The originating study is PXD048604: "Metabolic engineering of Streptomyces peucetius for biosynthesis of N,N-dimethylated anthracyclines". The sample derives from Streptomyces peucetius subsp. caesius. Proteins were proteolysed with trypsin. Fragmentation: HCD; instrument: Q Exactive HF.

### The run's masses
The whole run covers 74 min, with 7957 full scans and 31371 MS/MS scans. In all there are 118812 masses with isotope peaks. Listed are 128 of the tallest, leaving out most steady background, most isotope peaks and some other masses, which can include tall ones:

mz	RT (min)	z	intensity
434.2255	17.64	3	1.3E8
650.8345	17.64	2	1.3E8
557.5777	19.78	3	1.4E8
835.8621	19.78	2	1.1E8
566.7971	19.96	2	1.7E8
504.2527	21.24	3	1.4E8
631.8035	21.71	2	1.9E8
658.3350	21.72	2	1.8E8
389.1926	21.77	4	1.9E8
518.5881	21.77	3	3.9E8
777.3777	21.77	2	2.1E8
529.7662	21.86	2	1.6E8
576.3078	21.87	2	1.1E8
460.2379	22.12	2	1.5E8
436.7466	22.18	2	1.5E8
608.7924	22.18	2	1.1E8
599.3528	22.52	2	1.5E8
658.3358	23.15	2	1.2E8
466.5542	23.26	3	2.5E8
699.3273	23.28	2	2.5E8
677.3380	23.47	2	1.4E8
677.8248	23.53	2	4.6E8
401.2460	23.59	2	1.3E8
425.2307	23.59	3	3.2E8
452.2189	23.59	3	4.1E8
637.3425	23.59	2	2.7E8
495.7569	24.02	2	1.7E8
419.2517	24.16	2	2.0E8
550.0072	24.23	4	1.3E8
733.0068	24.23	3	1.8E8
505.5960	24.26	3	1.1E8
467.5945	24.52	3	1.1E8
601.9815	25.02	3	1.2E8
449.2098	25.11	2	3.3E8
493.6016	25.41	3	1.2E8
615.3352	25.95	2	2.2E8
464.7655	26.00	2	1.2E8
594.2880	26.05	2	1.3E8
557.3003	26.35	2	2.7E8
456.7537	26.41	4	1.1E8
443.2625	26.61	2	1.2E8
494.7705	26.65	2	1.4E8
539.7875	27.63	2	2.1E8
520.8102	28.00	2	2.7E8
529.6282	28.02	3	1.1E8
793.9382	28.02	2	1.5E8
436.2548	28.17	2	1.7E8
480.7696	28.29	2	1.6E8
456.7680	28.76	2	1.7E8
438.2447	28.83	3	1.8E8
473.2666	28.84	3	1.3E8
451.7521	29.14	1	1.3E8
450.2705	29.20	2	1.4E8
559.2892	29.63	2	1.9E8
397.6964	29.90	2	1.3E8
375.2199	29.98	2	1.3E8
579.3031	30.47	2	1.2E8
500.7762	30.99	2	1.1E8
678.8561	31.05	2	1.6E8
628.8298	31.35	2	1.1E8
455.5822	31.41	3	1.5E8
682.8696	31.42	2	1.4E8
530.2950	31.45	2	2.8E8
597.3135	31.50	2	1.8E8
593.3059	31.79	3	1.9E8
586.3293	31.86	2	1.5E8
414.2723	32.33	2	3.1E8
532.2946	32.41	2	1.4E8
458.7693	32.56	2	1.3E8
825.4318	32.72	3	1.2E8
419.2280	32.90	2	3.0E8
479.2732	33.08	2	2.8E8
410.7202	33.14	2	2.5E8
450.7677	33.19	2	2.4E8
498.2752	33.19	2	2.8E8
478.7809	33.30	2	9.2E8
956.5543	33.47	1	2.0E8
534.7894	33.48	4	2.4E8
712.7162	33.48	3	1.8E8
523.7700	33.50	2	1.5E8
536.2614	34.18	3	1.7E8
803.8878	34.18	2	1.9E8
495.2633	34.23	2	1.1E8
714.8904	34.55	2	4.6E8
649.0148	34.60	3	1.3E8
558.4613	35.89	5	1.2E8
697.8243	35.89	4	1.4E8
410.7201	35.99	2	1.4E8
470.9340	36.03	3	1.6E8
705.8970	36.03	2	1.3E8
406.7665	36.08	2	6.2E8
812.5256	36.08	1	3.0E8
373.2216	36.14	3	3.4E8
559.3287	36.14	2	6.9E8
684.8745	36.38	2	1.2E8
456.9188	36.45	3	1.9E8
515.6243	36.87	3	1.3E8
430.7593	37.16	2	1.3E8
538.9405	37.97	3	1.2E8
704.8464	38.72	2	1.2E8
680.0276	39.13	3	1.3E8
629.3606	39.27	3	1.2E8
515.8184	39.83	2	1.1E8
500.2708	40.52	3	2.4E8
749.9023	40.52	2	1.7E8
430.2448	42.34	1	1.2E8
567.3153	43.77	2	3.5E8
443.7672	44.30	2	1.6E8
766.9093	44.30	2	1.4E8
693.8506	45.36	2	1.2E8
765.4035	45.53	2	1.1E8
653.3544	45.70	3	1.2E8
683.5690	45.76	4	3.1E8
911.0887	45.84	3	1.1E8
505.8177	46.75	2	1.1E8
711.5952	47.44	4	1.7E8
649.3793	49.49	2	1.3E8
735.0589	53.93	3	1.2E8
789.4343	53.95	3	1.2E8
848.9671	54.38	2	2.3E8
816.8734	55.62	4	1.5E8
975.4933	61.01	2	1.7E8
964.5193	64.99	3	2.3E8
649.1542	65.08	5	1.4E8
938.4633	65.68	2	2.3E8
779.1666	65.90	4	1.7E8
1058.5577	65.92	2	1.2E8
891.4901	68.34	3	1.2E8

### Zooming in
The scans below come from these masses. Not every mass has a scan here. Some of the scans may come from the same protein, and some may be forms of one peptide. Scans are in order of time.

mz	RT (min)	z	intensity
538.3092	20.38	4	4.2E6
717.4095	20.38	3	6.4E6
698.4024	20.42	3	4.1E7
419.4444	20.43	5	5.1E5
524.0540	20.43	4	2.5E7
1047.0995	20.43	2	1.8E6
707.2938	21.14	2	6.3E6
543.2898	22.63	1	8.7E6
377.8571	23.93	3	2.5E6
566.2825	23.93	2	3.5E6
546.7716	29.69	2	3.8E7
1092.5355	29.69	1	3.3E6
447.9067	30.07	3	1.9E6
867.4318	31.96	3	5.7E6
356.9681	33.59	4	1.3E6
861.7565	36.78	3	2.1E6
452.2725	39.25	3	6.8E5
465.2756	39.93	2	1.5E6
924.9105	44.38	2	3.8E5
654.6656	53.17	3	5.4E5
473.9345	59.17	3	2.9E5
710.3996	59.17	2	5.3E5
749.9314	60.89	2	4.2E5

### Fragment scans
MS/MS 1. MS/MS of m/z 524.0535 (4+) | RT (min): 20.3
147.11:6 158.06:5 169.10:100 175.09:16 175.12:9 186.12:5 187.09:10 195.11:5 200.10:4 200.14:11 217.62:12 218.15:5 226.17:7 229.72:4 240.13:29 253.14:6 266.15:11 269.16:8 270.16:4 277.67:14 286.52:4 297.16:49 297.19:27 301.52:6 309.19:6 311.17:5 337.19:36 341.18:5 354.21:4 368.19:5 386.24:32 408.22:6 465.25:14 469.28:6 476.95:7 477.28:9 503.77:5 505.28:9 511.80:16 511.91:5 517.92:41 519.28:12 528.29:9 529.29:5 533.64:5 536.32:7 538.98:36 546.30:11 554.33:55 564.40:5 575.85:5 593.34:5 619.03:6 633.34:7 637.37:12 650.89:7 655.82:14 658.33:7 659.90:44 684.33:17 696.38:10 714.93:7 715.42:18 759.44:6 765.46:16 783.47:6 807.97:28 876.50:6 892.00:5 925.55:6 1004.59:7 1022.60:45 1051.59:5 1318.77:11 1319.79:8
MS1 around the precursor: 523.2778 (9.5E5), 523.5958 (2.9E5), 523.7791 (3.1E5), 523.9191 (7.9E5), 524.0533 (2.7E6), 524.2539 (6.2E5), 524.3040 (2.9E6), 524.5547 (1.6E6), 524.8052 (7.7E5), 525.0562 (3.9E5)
Potential peptides:
* AAPAPAPAQPAKPAATKPAPAAK: 0.98
Matched peaks:
147.11 y1
169.10 int(AP)
200.10 int(AQ)
200.14 y2-H2O
218.15 y2
240.13 b3
266.15 int(PAP)
277.67 y6(2+)
297.16 int(PAQ)
297.19 int(PAK)
311.17 b4
337.19 int(APAP)
341.18 int(PAAT)
386.24 y4
408.22 b5
465.25 int(PAPAQ)
469.28 int(PAATK)
505.28 int(PAPAPA)
511.80 y11(2+)
536.32 int(PAKPAA)
538.98 y17(3+)
554.33 y6
575.85 y12(2+)
593.34 int(PAQPAK)
650.89 y14-H2O(2+)
659.90 y14(2+)
714.93 y15-H2O(2+)
715.42 y15-NH3(2+)
759.44 y16(2+)
765.46 y8-H2O
783.47 y8
807.97 y17(2+)
925.55 y10
1004.59 y11-H2O
1022.60 y11

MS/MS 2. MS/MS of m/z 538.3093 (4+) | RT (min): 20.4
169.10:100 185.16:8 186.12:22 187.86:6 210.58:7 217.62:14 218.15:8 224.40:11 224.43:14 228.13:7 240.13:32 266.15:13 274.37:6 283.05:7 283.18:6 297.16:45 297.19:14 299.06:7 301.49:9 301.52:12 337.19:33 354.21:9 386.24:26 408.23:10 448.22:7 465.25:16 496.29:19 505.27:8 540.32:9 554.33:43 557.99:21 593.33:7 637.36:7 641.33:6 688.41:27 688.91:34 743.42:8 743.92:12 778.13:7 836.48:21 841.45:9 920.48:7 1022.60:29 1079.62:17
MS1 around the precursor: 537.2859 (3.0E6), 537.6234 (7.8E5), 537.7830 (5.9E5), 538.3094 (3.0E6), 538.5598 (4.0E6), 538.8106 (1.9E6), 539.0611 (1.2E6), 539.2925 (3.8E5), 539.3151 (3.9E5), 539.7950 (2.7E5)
Potential peptides:
* AAPAPAPAQPAKPAATK(+57.02)PAPAAK: 0.30
* other: 0.70
Matched peaks:
218.15 y2
240.13 b3
266.15 int(PAP)
297.16 int(PAQ)
297.19 int(PAK)
337.19 int(APAP)
354.21 int(K(+57.02)PA)
386.24 y4
408.23 b5
465.25 int(PAPAQ)
505.27 int(PAPAPA)
540.32 y11(2+)
554.33 y6
557.99 y17(3+)
688.41 y14(2+)
688.91 y14(2+) M+1
743.42 y15-H2O(2+)
743.92 y15-NH3(2+)
836.48 y17(2+)
1079.62 y11

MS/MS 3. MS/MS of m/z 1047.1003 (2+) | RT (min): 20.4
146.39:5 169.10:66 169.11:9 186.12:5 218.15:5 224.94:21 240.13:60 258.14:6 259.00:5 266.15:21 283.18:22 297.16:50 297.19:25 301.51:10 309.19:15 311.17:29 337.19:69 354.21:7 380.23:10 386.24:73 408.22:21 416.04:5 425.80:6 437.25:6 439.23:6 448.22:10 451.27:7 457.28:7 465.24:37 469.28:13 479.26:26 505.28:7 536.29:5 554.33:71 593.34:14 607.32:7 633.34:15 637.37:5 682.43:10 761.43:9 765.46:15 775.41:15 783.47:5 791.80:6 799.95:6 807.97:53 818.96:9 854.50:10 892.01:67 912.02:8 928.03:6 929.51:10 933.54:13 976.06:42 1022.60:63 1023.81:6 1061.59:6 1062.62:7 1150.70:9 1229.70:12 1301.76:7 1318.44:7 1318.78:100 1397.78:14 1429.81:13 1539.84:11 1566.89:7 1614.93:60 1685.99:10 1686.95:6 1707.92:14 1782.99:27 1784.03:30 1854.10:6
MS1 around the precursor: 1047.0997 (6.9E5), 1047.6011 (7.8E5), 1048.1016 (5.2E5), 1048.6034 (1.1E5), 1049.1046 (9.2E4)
The same neutral mass as scan 1, at another charge and at about the same time. The peaks in common include scan 1's b4, b5, y2, y4, y6, y8, y11 and y17(2+).
Potential peptides:
* AAPAPAPAQPAKPAATKPAPAAK: 0.99
Matched peaks:
169.10 int(AP)
218.15 y2
240.13 b3
266.15 int(PAP)
283.18 a4
297.16 int(PAQ)
297.19 int(PAK)
311.17 b4
337.19 int(APAP)
380.23 a5
386.24 y4
408.22 b5
451.27 a6
457.28 y5
465.24 int(PAPAQ)
469.28 int(PAATK)
479.26 b6
505.28 int(PAPAPA)
536.29 b12(2+)
554.33 y6
593.34 int(PAQPAK)
682.43 y7
761.43 b17-H2O(2+)
765.46 y8-H2O
775.41 b9
783.47 y8
807.97 y17(2+)
818.96 b18(2+)
854.50 y9
892.01 y19(2+)
929.51 b21-H2O(2+)
976.06 y21(2+)
1022.60 y11
1150.70 y12
1301.76 y14-NH3
1318.78 y14
1429.81 y15-NH3
1539.84 b17
1614.93 y17
1685.99 y18
1707.92 b19
1782.99 y19

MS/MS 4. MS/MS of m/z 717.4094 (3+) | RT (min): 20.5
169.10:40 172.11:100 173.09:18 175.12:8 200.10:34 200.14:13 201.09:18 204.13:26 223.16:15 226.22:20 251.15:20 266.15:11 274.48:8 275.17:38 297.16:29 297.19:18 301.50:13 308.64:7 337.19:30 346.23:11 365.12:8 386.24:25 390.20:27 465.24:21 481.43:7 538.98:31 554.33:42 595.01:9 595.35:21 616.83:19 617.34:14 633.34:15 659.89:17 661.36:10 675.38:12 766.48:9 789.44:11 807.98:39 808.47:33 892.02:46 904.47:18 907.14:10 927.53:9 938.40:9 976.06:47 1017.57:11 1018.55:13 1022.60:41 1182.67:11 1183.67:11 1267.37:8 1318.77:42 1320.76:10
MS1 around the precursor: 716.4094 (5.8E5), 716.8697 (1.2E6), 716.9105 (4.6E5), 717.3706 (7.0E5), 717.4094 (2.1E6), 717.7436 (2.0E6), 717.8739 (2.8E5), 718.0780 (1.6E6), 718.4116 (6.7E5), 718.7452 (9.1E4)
Potential peptides:
* (+57.02)-AAPAPAPAQPAKPAATKPAPAAK: 0.35
* other: 0.65
Matched peaks:
169.10 int(AP)
172.11 a2
173.09 int(AT)
200.10 b2
200.14 y2-H2O
266.15 int(PAP)
297.16 b3
297.19 int(PAK)
337.19 int(APAP)
386.24 y4
465.24 b5
554.33 y6
633.34 b7
659.89 y14(2+)
807.98 y17(2+)
892.02 y19(2+)
927.53 y20(2+)
976.06 y21(2+)
1022.60 y11
1318.77 y14

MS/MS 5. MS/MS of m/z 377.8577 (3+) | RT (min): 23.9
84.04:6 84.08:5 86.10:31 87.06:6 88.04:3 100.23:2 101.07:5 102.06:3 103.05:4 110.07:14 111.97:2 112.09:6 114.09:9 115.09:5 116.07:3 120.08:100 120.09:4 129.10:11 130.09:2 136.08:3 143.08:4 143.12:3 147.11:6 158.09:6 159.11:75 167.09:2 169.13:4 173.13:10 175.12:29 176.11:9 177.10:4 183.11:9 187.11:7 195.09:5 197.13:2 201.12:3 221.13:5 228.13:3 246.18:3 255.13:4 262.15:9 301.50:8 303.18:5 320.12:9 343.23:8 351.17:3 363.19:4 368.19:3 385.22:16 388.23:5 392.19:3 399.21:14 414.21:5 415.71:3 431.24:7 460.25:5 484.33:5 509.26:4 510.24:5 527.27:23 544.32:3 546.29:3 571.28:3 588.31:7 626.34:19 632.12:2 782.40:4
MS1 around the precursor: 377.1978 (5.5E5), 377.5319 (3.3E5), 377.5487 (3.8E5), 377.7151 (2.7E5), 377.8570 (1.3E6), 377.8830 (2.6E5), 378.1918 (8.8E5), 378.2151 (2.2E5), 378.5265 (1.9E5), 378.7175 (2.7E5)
Potential peptides:
* SVDGFVQHSR: 0.99
Matched peaks:
84.04 Q-NH3 immonium
88.04 D immonium
101.07 Q immonium
110.07 H immonium
112.09 R-NH3 immonium
120.08 F immonium
158.09 y1-NH3
159.11 a2
175.12 y1
187.11 b2
228.13 int(VQ)
255.13 y4-H2O(2+)
262.15 y2
320.12 int(DGF)
399.21 y3
415.71 y7(2+)
509.26 y4-H2O
510.24 y4-NH3
527.27 y4
626.34 y5

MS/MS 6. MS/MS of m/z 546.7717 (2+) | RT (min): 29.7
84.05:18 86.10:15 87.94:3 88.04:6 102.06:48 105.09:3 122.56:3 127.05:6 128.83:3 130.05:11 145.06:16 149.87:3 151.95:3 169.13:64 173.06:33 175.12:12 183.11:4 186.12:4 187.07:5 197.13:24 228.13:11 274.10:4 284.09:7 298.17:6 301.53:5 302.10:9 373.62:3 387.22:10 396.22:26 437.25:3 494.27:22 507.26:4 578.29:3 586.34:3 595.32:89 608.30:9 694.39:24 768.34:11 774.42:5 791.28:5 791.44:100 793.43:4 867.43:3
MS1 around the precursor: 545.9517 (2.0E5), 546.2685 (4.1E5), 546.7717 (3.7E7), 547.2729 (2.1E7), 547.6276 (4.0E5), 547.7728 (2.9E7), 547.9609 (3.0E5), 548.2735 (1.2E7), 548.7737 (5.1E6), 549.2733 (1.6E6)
Potential peptides:
* DGEPVTGYVR: 0.99
Source protein: DUF1416 domain-containing protein (OGH68_16880, A0ABY6I7M4)
Matched peaks:
84.05 E-H2O immonium
88.04 a1
102.06 E immonium
145.06 a2
169.13 int(PV-CO)
173.06 b2
175.12 y1
187.07 int(GE)
197.13 int(PV)
274.10 a3
284.09 b3-H2O
298.17 int(PVT)
302.10 b3
387.22 y7-H2O(2+)
396.22 y7(2+)
437.25 y3
494.27 y4
595.32 y5
694.39 y6
774.42 y7-NH3
791.44 y7

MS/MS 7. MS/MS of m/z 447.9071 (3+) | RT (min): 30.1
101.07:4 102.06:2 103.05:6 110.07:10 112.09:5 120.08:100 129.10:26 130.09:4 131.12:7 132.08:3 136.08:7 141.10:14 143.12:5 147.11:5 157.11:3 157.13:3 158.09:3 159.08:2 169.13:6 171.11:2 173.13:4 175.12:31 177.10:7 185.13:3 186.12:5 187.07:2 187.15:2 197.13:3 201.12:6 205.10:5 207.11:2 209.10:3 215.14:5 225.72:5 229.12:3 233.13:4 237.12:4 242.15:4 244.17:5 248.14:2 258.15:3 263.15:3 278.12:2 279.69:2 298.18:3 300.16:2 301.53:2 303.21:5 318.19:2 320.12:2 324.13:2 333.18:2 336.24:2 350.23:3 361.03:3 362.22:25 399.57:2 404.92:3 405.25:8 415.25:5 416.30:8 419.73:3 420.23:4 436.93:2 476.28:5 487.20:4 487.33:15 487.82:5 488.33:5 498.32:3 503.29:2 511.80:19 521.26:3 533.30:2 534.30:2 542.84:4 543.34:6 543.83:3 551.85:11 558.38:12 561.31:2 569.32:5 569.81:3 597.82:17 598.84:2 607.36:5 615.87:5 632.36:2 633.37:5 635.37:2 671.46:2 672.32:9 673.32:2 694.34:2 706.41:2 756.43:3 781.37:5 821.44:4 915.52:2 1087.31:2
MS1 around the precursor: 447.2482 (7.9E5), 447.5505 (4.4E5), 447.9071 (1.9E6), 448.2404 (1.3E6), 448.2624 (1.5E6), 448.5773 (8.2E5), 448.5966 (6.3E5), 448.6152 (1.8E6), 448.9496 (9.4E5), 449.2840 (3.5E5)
Potential peptides:
* FGDAIDAHALRR: 0.99
Source protein: NAD-glutamate dehydrogenase (OGH68_13615, A0ABY6I991)
Matched peaks:
110.07 H immonium
112.09 R-NH3 immonium
120.08 F immonium
157.11 y1-H2O
157.13 int(AI-CO)
158.09 y1-NH3
159.08 int(DA-CO)
175.12 y1
177.10 a2
185.13 int(AI)
187.07 int(DA)
201.12 int(ID-CO)
205.10 b2
209.10 int(AH)
229.12 int(ID)
300.16 int(DAI)
318.19 y5-NH3(2+)
320.12 b3
324.13 int(DAH)
362.22 y6(2+)
419.73 y7(2+)
476.28 y8(2+)
498.32 y4-NH3
503.29 y9-NH3(2+)
511.80 y9(2+)
569.32 y10(2+)
597.82 y11(2+)
635.37 y5-NH3
706.41 y6-NH3
821.44 y7-NH3

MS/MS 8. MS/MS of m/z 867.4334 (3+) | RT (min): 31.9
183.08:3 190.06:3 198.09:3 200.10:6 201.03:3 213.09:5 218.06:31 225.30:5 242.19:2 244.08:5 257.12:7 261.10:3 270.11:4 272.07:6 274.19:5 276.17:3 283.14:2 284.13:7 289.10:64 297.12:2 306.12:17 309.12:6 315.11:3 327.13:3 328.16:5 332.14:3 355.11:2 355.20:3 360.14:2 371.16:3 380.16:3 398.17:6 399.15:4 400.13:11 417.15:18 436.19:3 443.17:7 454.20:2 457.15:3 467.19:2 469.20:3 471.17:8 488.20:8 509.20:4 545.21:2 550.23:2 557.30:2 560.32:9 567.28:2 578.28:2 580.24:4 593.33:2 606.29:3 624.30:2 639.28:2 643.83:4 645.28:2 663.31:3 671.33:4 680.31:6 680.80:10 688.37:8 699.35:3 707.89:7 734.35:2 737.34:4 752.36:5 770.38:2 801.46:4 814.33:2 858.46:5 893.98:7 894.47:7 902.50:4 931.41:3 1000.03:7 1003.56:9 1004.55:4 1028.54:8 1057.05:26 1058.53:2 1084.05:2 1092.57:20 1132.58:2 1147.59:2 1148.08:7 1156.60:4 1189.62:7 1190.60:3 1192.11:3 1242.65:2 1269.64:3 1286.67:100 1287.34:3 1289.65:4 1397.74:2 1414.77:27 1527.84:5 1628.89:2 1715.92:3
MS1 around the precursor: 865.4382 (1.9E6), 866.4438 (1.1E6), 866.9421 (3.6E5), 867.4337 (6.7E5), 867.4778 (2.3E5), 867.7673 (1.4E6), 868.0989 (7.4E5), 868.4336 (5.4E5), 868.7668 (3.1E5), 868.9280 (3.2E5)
Potential peptides:
* C(+57.02)GAQAGGPDASTIKPGETTIQGQVTR: 0.99
Source protein: DUF1416 domain-containing protein (OGH68_16880, A0ABY6I7M4)
Matched peaks:
190.06 a2
200.10 int(AQ)
213.09 int(PD)
218.06 b2
242.19 int(IK)
257.12 int(GAQ)
261.10 a3
270.11 int(GPD)
276.17 y2
283.14 int(AGGP)
284.13 int(PDA)
289.10 b3
327.13 int(GGPD)
328.16 int(GAQA)
371.16 int(PDAS)
399.15 b4-H2O
400.13 b4-NH3
417.15 b4
471.17 b5-NH3
488.20 b5
545.21 b6
560.32 y5
643.83 y12(2+)
688.37 y6
707.89 y13(2+)
801.46 y7
814.33 b9
858.46 y16(2+)
893.98 y17(2+)
902.50 y8
1000.03 y19(2+)
1003.56 y9
1028.54 y20(2+)
1057.05 y21(2+)
1084.05 y22-NH3(2+)
1092.57 y22(2+)
1132.58 y10
1147.59 y23-H2O(2+)
1148.08 y23-NH3(2+)
1156.60 y23(2+)
1189.62 y11
1192.11 y24(2+)
1269.64 y12-NH3
1286.67 y12
1397.74 y13-NH3
1414.77 y13
1527.84 y14
1628.89 y15
1715.92 y16

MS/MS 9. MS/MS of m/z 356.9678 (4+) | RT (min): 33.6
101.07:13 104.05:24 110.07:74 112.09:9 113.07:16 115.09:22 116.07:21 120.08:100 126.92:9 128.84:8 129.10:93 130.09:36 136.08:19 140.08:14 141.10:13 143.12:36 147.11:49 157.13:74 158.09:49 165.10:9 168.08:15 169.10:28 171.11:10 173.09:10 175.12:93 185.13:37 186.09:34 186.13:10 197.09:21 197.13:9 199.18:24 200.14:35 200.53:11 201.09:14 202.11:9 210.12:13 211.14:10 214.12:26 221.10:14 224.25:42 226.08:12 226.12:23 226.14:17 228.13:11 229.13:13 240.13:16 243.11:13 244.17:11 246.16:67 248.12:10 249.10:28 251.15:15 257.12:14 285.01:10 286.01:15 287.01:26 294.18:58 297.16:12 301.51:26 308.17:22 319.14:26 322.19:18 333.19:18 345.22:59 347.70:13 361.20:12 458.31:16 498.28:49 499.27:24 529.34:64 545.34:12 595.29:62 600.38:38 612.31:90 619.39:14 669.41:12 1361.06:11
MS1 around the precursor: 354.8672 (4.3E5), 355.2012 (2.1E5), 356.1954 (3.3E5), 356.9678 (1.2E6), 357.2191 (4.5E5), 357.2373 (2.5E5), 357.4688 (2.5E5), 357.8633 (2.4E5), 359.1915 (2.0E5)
Potential peptides:
* GIHVVIHPQVVAR: 0.99
Source protein: NAD-glutamate dehydrogenase (OGH68_13615, A0ABY6I991)
Matched peaks:
101.07 Q immonium
110.07 H immonium
112.09 R-NH3 immonium
143.12 a2
158.09 y1-NH3
171.11 b2
175.12 y1
229.13 y2-NH3
246.16 y2
308.17 b3
345.22 y3
619.39 b6
669.41 y6

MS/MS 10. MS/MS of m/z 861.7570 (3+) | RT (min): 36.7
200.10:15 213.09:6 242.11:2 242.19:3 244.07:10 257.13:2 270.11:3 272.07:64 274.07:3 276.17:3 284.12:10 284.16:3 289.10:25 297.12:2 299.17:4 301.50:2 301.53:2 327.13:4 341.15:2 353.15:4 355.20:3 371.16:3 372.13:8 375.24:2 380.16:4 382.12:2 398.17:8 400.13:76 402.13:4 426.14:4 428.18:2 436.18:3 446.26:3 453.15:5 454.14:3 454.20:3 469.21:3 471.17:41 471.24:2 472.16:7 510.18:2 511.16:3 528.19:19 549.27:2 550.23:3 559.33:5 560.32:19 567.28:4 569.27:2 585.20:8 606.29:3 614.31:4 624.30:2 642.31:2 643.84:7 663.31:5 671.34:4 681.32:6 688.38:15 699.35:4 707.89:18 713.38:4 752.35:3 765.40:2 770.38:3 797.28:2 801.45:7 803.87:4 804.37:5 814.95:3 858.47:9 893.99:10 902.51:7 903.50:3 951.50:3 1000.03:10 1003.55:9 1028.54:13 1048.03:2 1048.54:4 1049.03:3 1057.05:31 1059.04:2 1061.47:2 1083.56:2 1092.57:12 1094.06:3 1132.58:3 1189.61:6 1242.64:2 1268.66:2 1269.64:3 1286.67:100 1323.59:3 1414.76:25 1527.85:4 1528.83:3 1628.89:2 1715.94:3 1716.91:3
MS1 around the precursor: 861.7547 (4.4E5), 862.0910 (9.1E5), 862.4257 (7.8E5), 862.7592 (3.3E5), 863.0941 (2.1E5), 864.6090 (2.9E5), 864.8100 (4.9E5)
Compared with scan 8, this peptide measures about 17.03 Da lighter. Recurring here: that scan's y15, y16, y16(2+), y17(2+), y19(2+), y20(2+), y21(2+) and y22(2+). Shifted by that mass: scan 8's b3 to 272.07, b4 to 400.13, b5 to 471.17, b6 to 528.19, b9 to 797.28.
Potential peptides:
* C(+39.99)GAQAGGPDASTIKPGETTIQGQVTR: 0.70
* other: 0.30
Source protein: DUF1416 domain-containing protein (OGH68_16880, A0ABY6I7M4), if the peptide is right
Matched peaks:
200.10 int(AQ)
213.09 int(PD)
242.19 int(IK)
244.07 a3
257.13 int(GAQ)
270.11 int(GPD)
272.07 b3
276.17 y2
284.12 int(PDA)
299.17 int(IQG)
327.13 int(GGPD)
341.15 int(GPDA)
371.16 int(PDAS)
372.13 a4
375.24 y3
382.12 b4-H2O
400.13 b4
453.15 b5-H2O
454.14 b5-NH3
471.17 b5
510.18 b6-H2O
511.16 b6-NH3
528.19 b6
560.32 y5
585.20 b7
643.84 y12(2+)
671.34 y6-NH3
688.38 y6
707.89 y13(2+)
797.28 b9
801.45 y7
814.95 y15(2+)
858.47 y16(2+)
893.99 y17(2+)
902.51 y8
951.50 y18(2+)
1000.03 y19(2+)
1003.55 y9
1028.54 y20(2+)
1048.03 y21-H2O(2+)
1048.54 y21-NH3(2+)
1057.05 y21(2+)
1083.56 y22-H2O(2+)
1092.57 y22(2+)
1189.61 y11
1268.66 y12-H2O
1269.64 y12-NH3
1286.67 y12
1414.76 y13
1527.85 y14
1628.89 y15
1715.94 y16

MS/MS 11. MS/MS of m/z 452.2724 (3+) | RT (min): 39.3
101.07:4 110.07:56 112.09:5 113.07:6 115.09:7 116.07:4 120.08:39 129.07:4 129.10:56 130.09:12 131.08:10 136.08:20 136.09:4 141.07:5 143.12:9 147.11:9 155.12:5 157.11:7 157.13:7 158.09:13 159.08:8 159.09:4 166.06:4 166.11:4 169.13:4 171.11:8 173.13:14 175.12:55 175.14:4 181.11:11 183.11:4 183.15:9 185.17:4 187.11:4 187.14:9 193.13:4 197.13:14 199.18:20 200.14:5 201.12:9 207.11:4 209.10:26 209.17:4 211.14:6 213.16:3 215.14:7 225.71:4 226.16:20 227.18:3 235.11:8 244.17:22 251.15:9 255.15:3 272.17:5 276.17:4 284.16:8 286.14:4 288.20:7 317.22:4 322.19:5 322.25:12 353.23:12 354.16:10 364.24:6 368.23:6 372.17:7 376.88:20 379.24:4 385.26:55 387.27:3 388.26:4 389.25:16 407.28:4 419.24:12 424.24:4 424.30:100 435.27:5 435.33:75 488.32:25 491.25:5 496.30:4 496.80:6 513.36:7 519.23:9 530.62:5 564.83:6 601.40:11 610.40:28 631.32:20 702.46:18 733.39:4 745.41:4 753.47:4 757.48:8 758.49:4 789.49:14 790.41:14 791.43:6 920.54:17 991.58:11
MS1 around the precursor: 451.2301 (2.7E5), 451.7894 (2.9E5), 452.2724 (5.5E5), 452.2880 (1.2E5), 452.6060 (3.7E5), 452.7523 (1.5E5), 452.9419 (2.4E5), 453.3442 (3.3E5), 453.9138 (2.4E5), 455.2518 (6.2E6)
Potential peptides:
* LLHAYFPKPLR: 0.99
Source protein: NAD-glutamate dehydrogenase (OGH68_13615, A0ABY6I991)
Matched peaks:
110.07 H immonium
112.09 R-NH3 immonium
120.08 F immonium
136.08 Y immonium
157.11 y1-H2O
158.09 y1-NH3
175.12 y1
193.13 y3(2+)
199.18 a2
209.17 b2-H2O
227.18 b2
288.20 y2
322.19 int(LHA)
364.24 b3
368.23 y3-NH3
372.17 int(HAY)
376.88 y9(3+)
379.24 y6(2+)
385.26 y3
407.28 a4
435.27 b4
496.30 y8(2+)
513.36 y4
564.83 y9(2+)
610.40 y5
745.41 b6
757.48 y6
920.54 y7
991.58 y8

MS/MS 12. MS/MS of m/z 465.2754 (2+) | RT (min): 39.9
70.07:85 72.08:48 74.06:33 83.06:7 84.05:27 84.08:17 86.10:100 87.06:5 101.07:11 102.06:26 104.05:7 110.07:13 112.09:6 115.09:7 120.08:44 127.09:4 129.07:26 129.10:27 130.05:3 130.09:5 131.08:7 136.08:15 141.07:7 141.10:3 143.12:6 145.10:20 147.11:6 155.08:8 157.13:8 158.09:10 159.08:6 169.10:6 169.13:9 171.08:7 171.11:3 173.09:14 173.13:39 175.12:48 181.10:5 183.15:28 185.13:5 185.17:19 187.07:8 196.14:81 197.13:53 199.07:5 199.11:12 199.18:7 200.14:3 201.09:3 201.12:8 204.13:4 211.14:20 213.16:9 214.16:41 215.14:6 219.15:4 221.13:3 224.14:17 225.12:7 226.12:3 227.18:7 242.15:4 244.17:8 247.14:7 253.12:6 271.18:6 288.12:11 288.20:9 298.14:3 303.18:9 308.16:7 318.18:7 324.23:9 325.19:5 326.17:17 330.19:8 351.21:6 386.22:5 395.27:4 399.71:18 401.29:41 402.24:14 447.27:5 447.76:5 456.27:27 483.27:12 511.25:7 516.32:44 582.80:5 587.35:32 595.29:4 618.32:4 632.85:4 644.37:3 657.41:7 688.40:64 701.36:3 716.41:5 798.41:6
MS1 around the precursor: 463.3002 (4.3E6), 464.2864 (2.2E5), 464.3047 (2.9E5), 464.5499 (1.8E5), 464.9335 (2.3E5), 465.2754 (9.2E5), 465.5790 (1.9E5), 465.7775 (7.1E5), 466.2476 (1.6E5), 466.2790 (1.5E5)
Potential peptides:
* QITADLLR: 0.99
Source protein: NAD-glutamate dehydrogenase (OGH68_13615, A0ABY6I991)
Matched peaks:
74.06 T immonium
84.05 Q-NH3 immonium
86.10 L/I immonium
101.07 a1
112.09 R-NH3 immonium
158.09 y1-NH3
175.12 y1
214.16 a2
224.14 b2-H2O
225.12 b2-NH3
242.15 b2
271.18 y2-NH3
288.12 int(TAD)
288.20 y2
325.19 b3-H2O
326.17 b3-NH3
401.29 y3
456.27 precursor-H2O(2+)
511.25 b5-H2O
516.32 y4
587.35 y5
688.40 y6

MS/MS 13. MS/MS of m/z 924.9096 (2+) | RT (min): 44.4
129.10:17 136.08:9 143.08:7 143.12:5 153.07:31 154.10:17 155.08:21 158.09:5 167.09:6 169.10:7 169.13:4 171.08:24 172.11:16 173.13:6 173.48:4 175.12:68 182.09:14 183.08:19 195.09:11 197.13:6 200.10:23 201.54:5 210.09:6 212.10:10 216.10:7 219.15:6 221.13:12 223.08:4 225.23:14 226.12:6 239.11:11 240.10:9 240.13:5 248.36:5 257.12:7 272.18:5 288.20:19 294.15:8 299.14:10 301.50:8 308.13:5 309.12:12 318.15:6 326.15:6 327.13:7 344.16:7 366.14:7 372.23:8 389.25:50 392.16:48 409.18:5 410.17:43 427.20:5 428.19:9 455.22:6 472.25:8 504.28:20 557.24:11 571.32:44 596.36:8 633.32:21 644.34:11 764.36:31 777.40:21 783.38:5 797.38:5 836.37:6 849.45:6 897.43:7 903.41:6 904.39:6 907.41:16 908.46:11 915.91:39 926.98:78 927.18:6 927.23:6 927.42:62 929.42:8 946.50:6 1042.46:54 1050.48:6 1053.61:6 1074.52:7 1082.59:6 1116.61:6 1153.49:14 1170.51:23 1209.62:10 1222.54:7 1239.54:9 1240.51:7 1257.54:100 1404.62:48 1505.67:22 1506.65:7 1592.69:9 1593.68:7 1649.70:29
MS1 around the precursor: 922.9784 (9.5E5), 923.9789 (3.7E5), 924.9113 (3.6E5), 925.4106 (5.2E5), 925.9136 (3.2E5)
Potential peptides:
* QAGSTFSQDYMEDTLR: 0.99
Source protein: NAD-glutamate dehydrogenase (OGH68_13615, A0ABY6I991)
Matched peaks:
136.08 Y immonium
158.09 y1-NH3
172.11 a2
175.12 y1
182.09 b2-H2O
183.08 b2-NH3
200.10 b2
216.10 int(SQ)
239.11 b3-H2O
240.10 b3-NH3
257.12 b3
288.20 y2
326.15 b4-H2O
327.13 b4-NH3
344.16 b4
372.23 y3-NH3
389.25 y3
427.20 b5-H2O
428.19 b5-NH3
504.28 y4
633.32 y5
764.36 y6
904.39 b9-H2O
915.91 precursor-H2O(2+)
927.42 y7
1042.46 y8
1153.49 y9-NH3
1170.51 y9
1239.54 y10-H2O
1240.51 y10-NH3
1257.54 y10
1404.62 y11
1505.67 y12
1592.69 y13
1649.70 y14

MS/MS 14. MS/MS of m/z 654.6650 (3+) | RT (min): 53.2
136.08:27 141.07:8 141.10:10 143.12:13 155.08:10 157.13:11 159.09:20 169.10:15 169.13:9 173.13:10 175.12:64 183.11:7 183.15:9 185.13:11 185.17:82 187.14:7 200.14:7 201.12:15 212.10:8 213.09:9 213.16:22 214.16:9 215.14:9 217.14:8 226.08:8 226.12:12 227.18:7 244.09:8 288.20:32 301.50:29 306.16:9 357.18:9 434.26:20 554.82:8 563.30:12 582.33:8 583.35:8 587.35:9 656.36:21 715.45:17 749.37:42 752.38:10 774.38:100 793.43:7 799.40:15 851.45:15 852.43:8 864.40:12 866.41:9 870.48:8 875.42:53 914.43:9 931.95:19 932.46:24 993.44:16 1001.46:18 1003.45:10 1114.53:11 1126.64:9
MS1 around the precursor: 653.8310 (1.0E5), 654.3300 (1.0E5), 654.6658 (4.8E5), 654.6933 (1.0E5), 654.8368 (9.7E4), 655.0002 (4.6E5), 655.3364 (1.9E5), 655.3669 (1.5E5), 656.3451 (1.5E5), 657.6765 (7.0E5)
Potential peptides:
* VLSDVREAVEDWEKMR: 0.99
Source protein: NAD-glutamate dehydrogenase (OGH68_13615, A0ABY6I991)
Matched peaks:
159.09 W immonium
173.13 int(LS-CO)
175.12 y1
183.11 int(LS-H2O)
185.17 a2
201.12 int(LS)
213.16 b2
306.16 y2
434.26 y3
563.30 y4
749.37 y5
774.38 y12(2+)
864.40 y6
866.41 y14-H2O(2+)
875.42 y14(2+)
993.44 y7

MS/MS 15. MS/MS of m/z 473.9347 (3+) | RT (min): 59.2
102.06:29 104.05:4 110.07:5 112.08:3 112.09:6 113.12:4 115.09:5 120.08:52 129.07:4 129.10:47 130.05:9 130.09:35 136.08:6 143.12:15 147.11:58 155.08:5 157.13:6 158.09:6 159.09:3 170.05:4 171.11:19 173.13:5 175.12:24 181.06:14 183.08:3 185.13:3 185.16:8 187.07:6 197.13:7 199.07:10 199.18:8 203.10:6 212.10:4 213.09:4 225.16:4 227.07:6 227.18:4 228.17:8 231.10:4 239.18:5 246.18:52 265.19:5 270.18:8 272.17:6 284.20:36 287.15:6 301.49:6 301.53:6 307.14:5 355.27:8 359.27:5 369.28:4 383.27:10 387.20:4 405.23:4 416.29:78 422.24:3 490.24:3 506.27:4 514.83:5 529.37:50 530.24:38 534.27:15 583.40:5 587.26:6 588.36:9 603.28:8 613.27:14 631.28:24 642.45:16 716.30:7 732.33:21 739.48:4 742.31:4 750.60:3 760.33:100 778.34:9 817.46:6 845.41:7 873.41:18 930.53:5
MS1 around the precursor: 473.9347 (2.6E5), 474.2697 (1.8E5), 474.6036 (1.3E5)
Potential peptides:
* EDFRTEILGLVK: 0.99
Source protein: NAD-glutamate dehydrogenase (OGH68_13615, A0ABY6I991)
Matched peaks:
102.06 a1
112.09 R-NH3 immonium
120.08 F immonium
129.10 y1-H2O
130.09 y1-NH3
143.12 int(LG-CO)
147.11 y1
171.11 int(LG)
199.18 int(IL-CO)
203.10 int(TE-CO)
213.09 int(TE-H2O)
227.07 b2-H2O
227.18 int(IL)
228.17 y2-H2O
231.10 int(TE)
246.18 y2
265.19 y5(2+)
270.18 int(GLV)
284.20 int(ILG)
359.27 y3
383.27 int(LGLV)
387.20 int(RTE)
405.23 int(FRT)
416.29 y4
514.83 y9(2+)
529.37 y5
530.24 b4-H2O
534.27 int(FRTE)
588.36 y10(2+)
631.28 b5-H2O
642.45 y6
760.33 b6-H2O
778.34 b6
873.41 b7-H2O

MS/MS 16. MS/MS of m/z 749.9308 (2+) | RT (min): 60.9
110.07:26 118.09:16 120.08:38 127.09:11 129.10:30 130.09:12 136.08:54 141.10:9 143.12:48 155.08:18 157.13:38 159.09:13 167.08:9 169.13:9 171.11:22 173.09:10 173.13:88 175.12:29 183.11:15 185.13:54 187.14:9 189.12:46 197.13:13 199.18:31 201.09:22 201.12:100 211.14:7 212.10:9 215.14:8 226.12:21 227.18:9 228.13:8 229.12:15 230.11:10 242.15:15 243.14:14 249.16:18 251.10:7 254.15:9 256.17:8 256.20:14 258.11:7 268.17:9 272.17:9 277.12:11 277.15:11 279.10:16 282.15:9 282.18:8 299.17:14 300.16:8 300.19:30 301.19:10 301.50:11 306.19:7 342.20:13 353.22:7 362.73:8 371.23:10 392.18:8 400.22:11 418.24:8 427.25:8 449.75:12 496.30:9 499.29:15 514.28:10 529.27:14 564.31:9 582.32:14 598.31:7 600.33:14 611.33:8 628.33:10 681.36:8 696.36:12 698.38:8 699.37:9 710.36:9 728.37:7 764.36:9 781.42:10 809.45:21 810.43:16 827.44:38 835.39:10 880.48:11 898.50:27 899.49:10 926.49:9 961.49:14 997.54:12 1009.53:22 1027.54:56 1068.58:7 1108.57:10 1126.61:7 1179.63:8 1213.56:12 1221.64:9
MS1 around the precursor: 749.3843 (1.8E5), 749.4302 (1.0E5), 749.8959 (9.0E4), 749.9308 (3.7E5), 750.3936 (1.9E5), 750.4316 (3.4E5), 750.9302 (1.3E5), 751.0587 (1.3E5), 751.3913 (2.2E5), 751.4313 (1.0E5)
Potential peptides:
* TVVAQTGGLAEVAIAV: 0.99
Source protein: DUF1416 domain-containing protein (OGH68_16880, A0ABY6I7M4)
Matched peaks:
118.09 y1
171.11 y2-H2O
173.13 a2
183.11 b2-H2O
189.12 y2
201.12 b2
228.13 int(GGL)
242.15 int(GLA)
256.17 int(AIA)
282.15 int(AEV-H2O)
282.18 b3-H2O
299.17 int(VAQ)
300.16 int(AEV)
300.19 b3
353.22 b4-H2O
371.23 b4
400.22 int(VAQT)
499.29 b5
582.32 b6-H2O
600.33 b6
696.36 b8-H2O
809.45 b9-H2O
810.43 b9-NH3
880.48 b10-H2O
898.50 b10
1009.53 b11-H2O
1027.54 b11
1126.61 b12
1179.63 b13-H2O

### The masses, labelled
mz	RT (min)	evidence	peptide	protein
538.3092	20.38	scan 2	AAPAPAPAQPAKPAATK(+57.02)PAPAAK (only a guess)	-
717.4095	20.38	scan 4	(+57.02)-AAPAPAPAQPAKPAATKPAPAAK (only a guess)	-
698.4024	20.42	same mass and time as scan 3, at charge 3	AAPAPAPAQPAKPAATKPAPAAK	-
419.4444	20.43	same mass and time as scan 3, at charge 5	AAPAPAPAQPAKPAATKPAPAAK	-
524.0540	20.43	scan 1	AAPAPAPAQPAKPAATKPAPAAK	-
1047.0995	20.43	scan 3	AAPAPAPAQPAKPAATKPAPAAK	-
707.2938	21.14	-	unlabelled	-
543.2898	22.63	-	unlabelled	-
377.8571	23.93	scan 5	SVDGFVQHSR	-
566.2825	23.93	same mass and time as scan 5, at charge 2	SVDGFVQHSR	-
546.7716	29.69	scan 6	DGEPVTGYVR	DUF1416 domain-containing protein (A0ABY6I7M4)
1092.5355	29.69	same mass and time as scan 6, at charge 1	DGEPVTGYVR	DUF1416 domain-containing protein (A0ABY6I7M4)
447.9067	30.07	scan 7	FGDAIDAHALRR	NAD-glutamate dehydrogenase (A0ABY6I991)
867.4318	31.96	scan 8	C(+57.02)GAQAGGPDASTIKPGETTIQGQVTR	DUF1416 domain-containing protein (A0ABY6I7M4)
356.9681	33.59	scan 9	GIHVVIHPQVVAR	NAD-glutamate dehydrogenase (A0ABY6I991)
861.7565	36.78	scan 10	C(+39.99)GAQAGGPDASTIKPGETTIQGQVTR (uncertain)	DUF1416 domain-containing protein (A0ABY6I7M4), if the peptide is right
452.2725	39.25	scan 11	LLHAYFPKPLR	NAD-glutamate dehydrogenase (A0ABY6I991)
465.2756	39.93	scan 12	QITADLLR	NAD-glutamate dehydrogenase (A0ABY6I991)
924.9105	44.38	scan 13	QAGSTFSQDYMEDTLR	NAD-glutamate dehydrogenase (A0ABY6I991)
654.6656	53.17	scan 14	VLSDVREAVEDWEKMR	NAD-glutamate dehydrogenase (A0ABY6I991)
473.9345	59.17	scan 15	EDFRTEILGLVK	NAD-glutamate dehydrogenase (A0ABY6I991)
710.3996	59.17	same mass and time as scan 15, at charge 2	EDFRTEILGLVK	NAD-glutamate dehydrogenase (A0ABY6I991)
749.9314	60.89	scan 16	TVVAQTGGLAEVAIAV	DUF1416 domain-containing protein (A0ABY6I7M4)

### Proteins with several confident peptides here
- Scans 6, 8 and 16: 3 peptides of DUF1416 domain-containing protein (OGH68_16880, A0ABY6I7M4). These scans cover residues 2-37 and 80-95 of its 95 residues. Scan 10 may belong here too.
- Scans 7, 9, 11, 12, 13, 14 and 15: 7 peptides of NAD-glutamate dehydrogenase (OGH68_13615, A0ABY6I991). These scans cover residues 132-144, 189-212, 707-722, 852-863, 1337-1347 and 1350-1361 of its 1644 residues.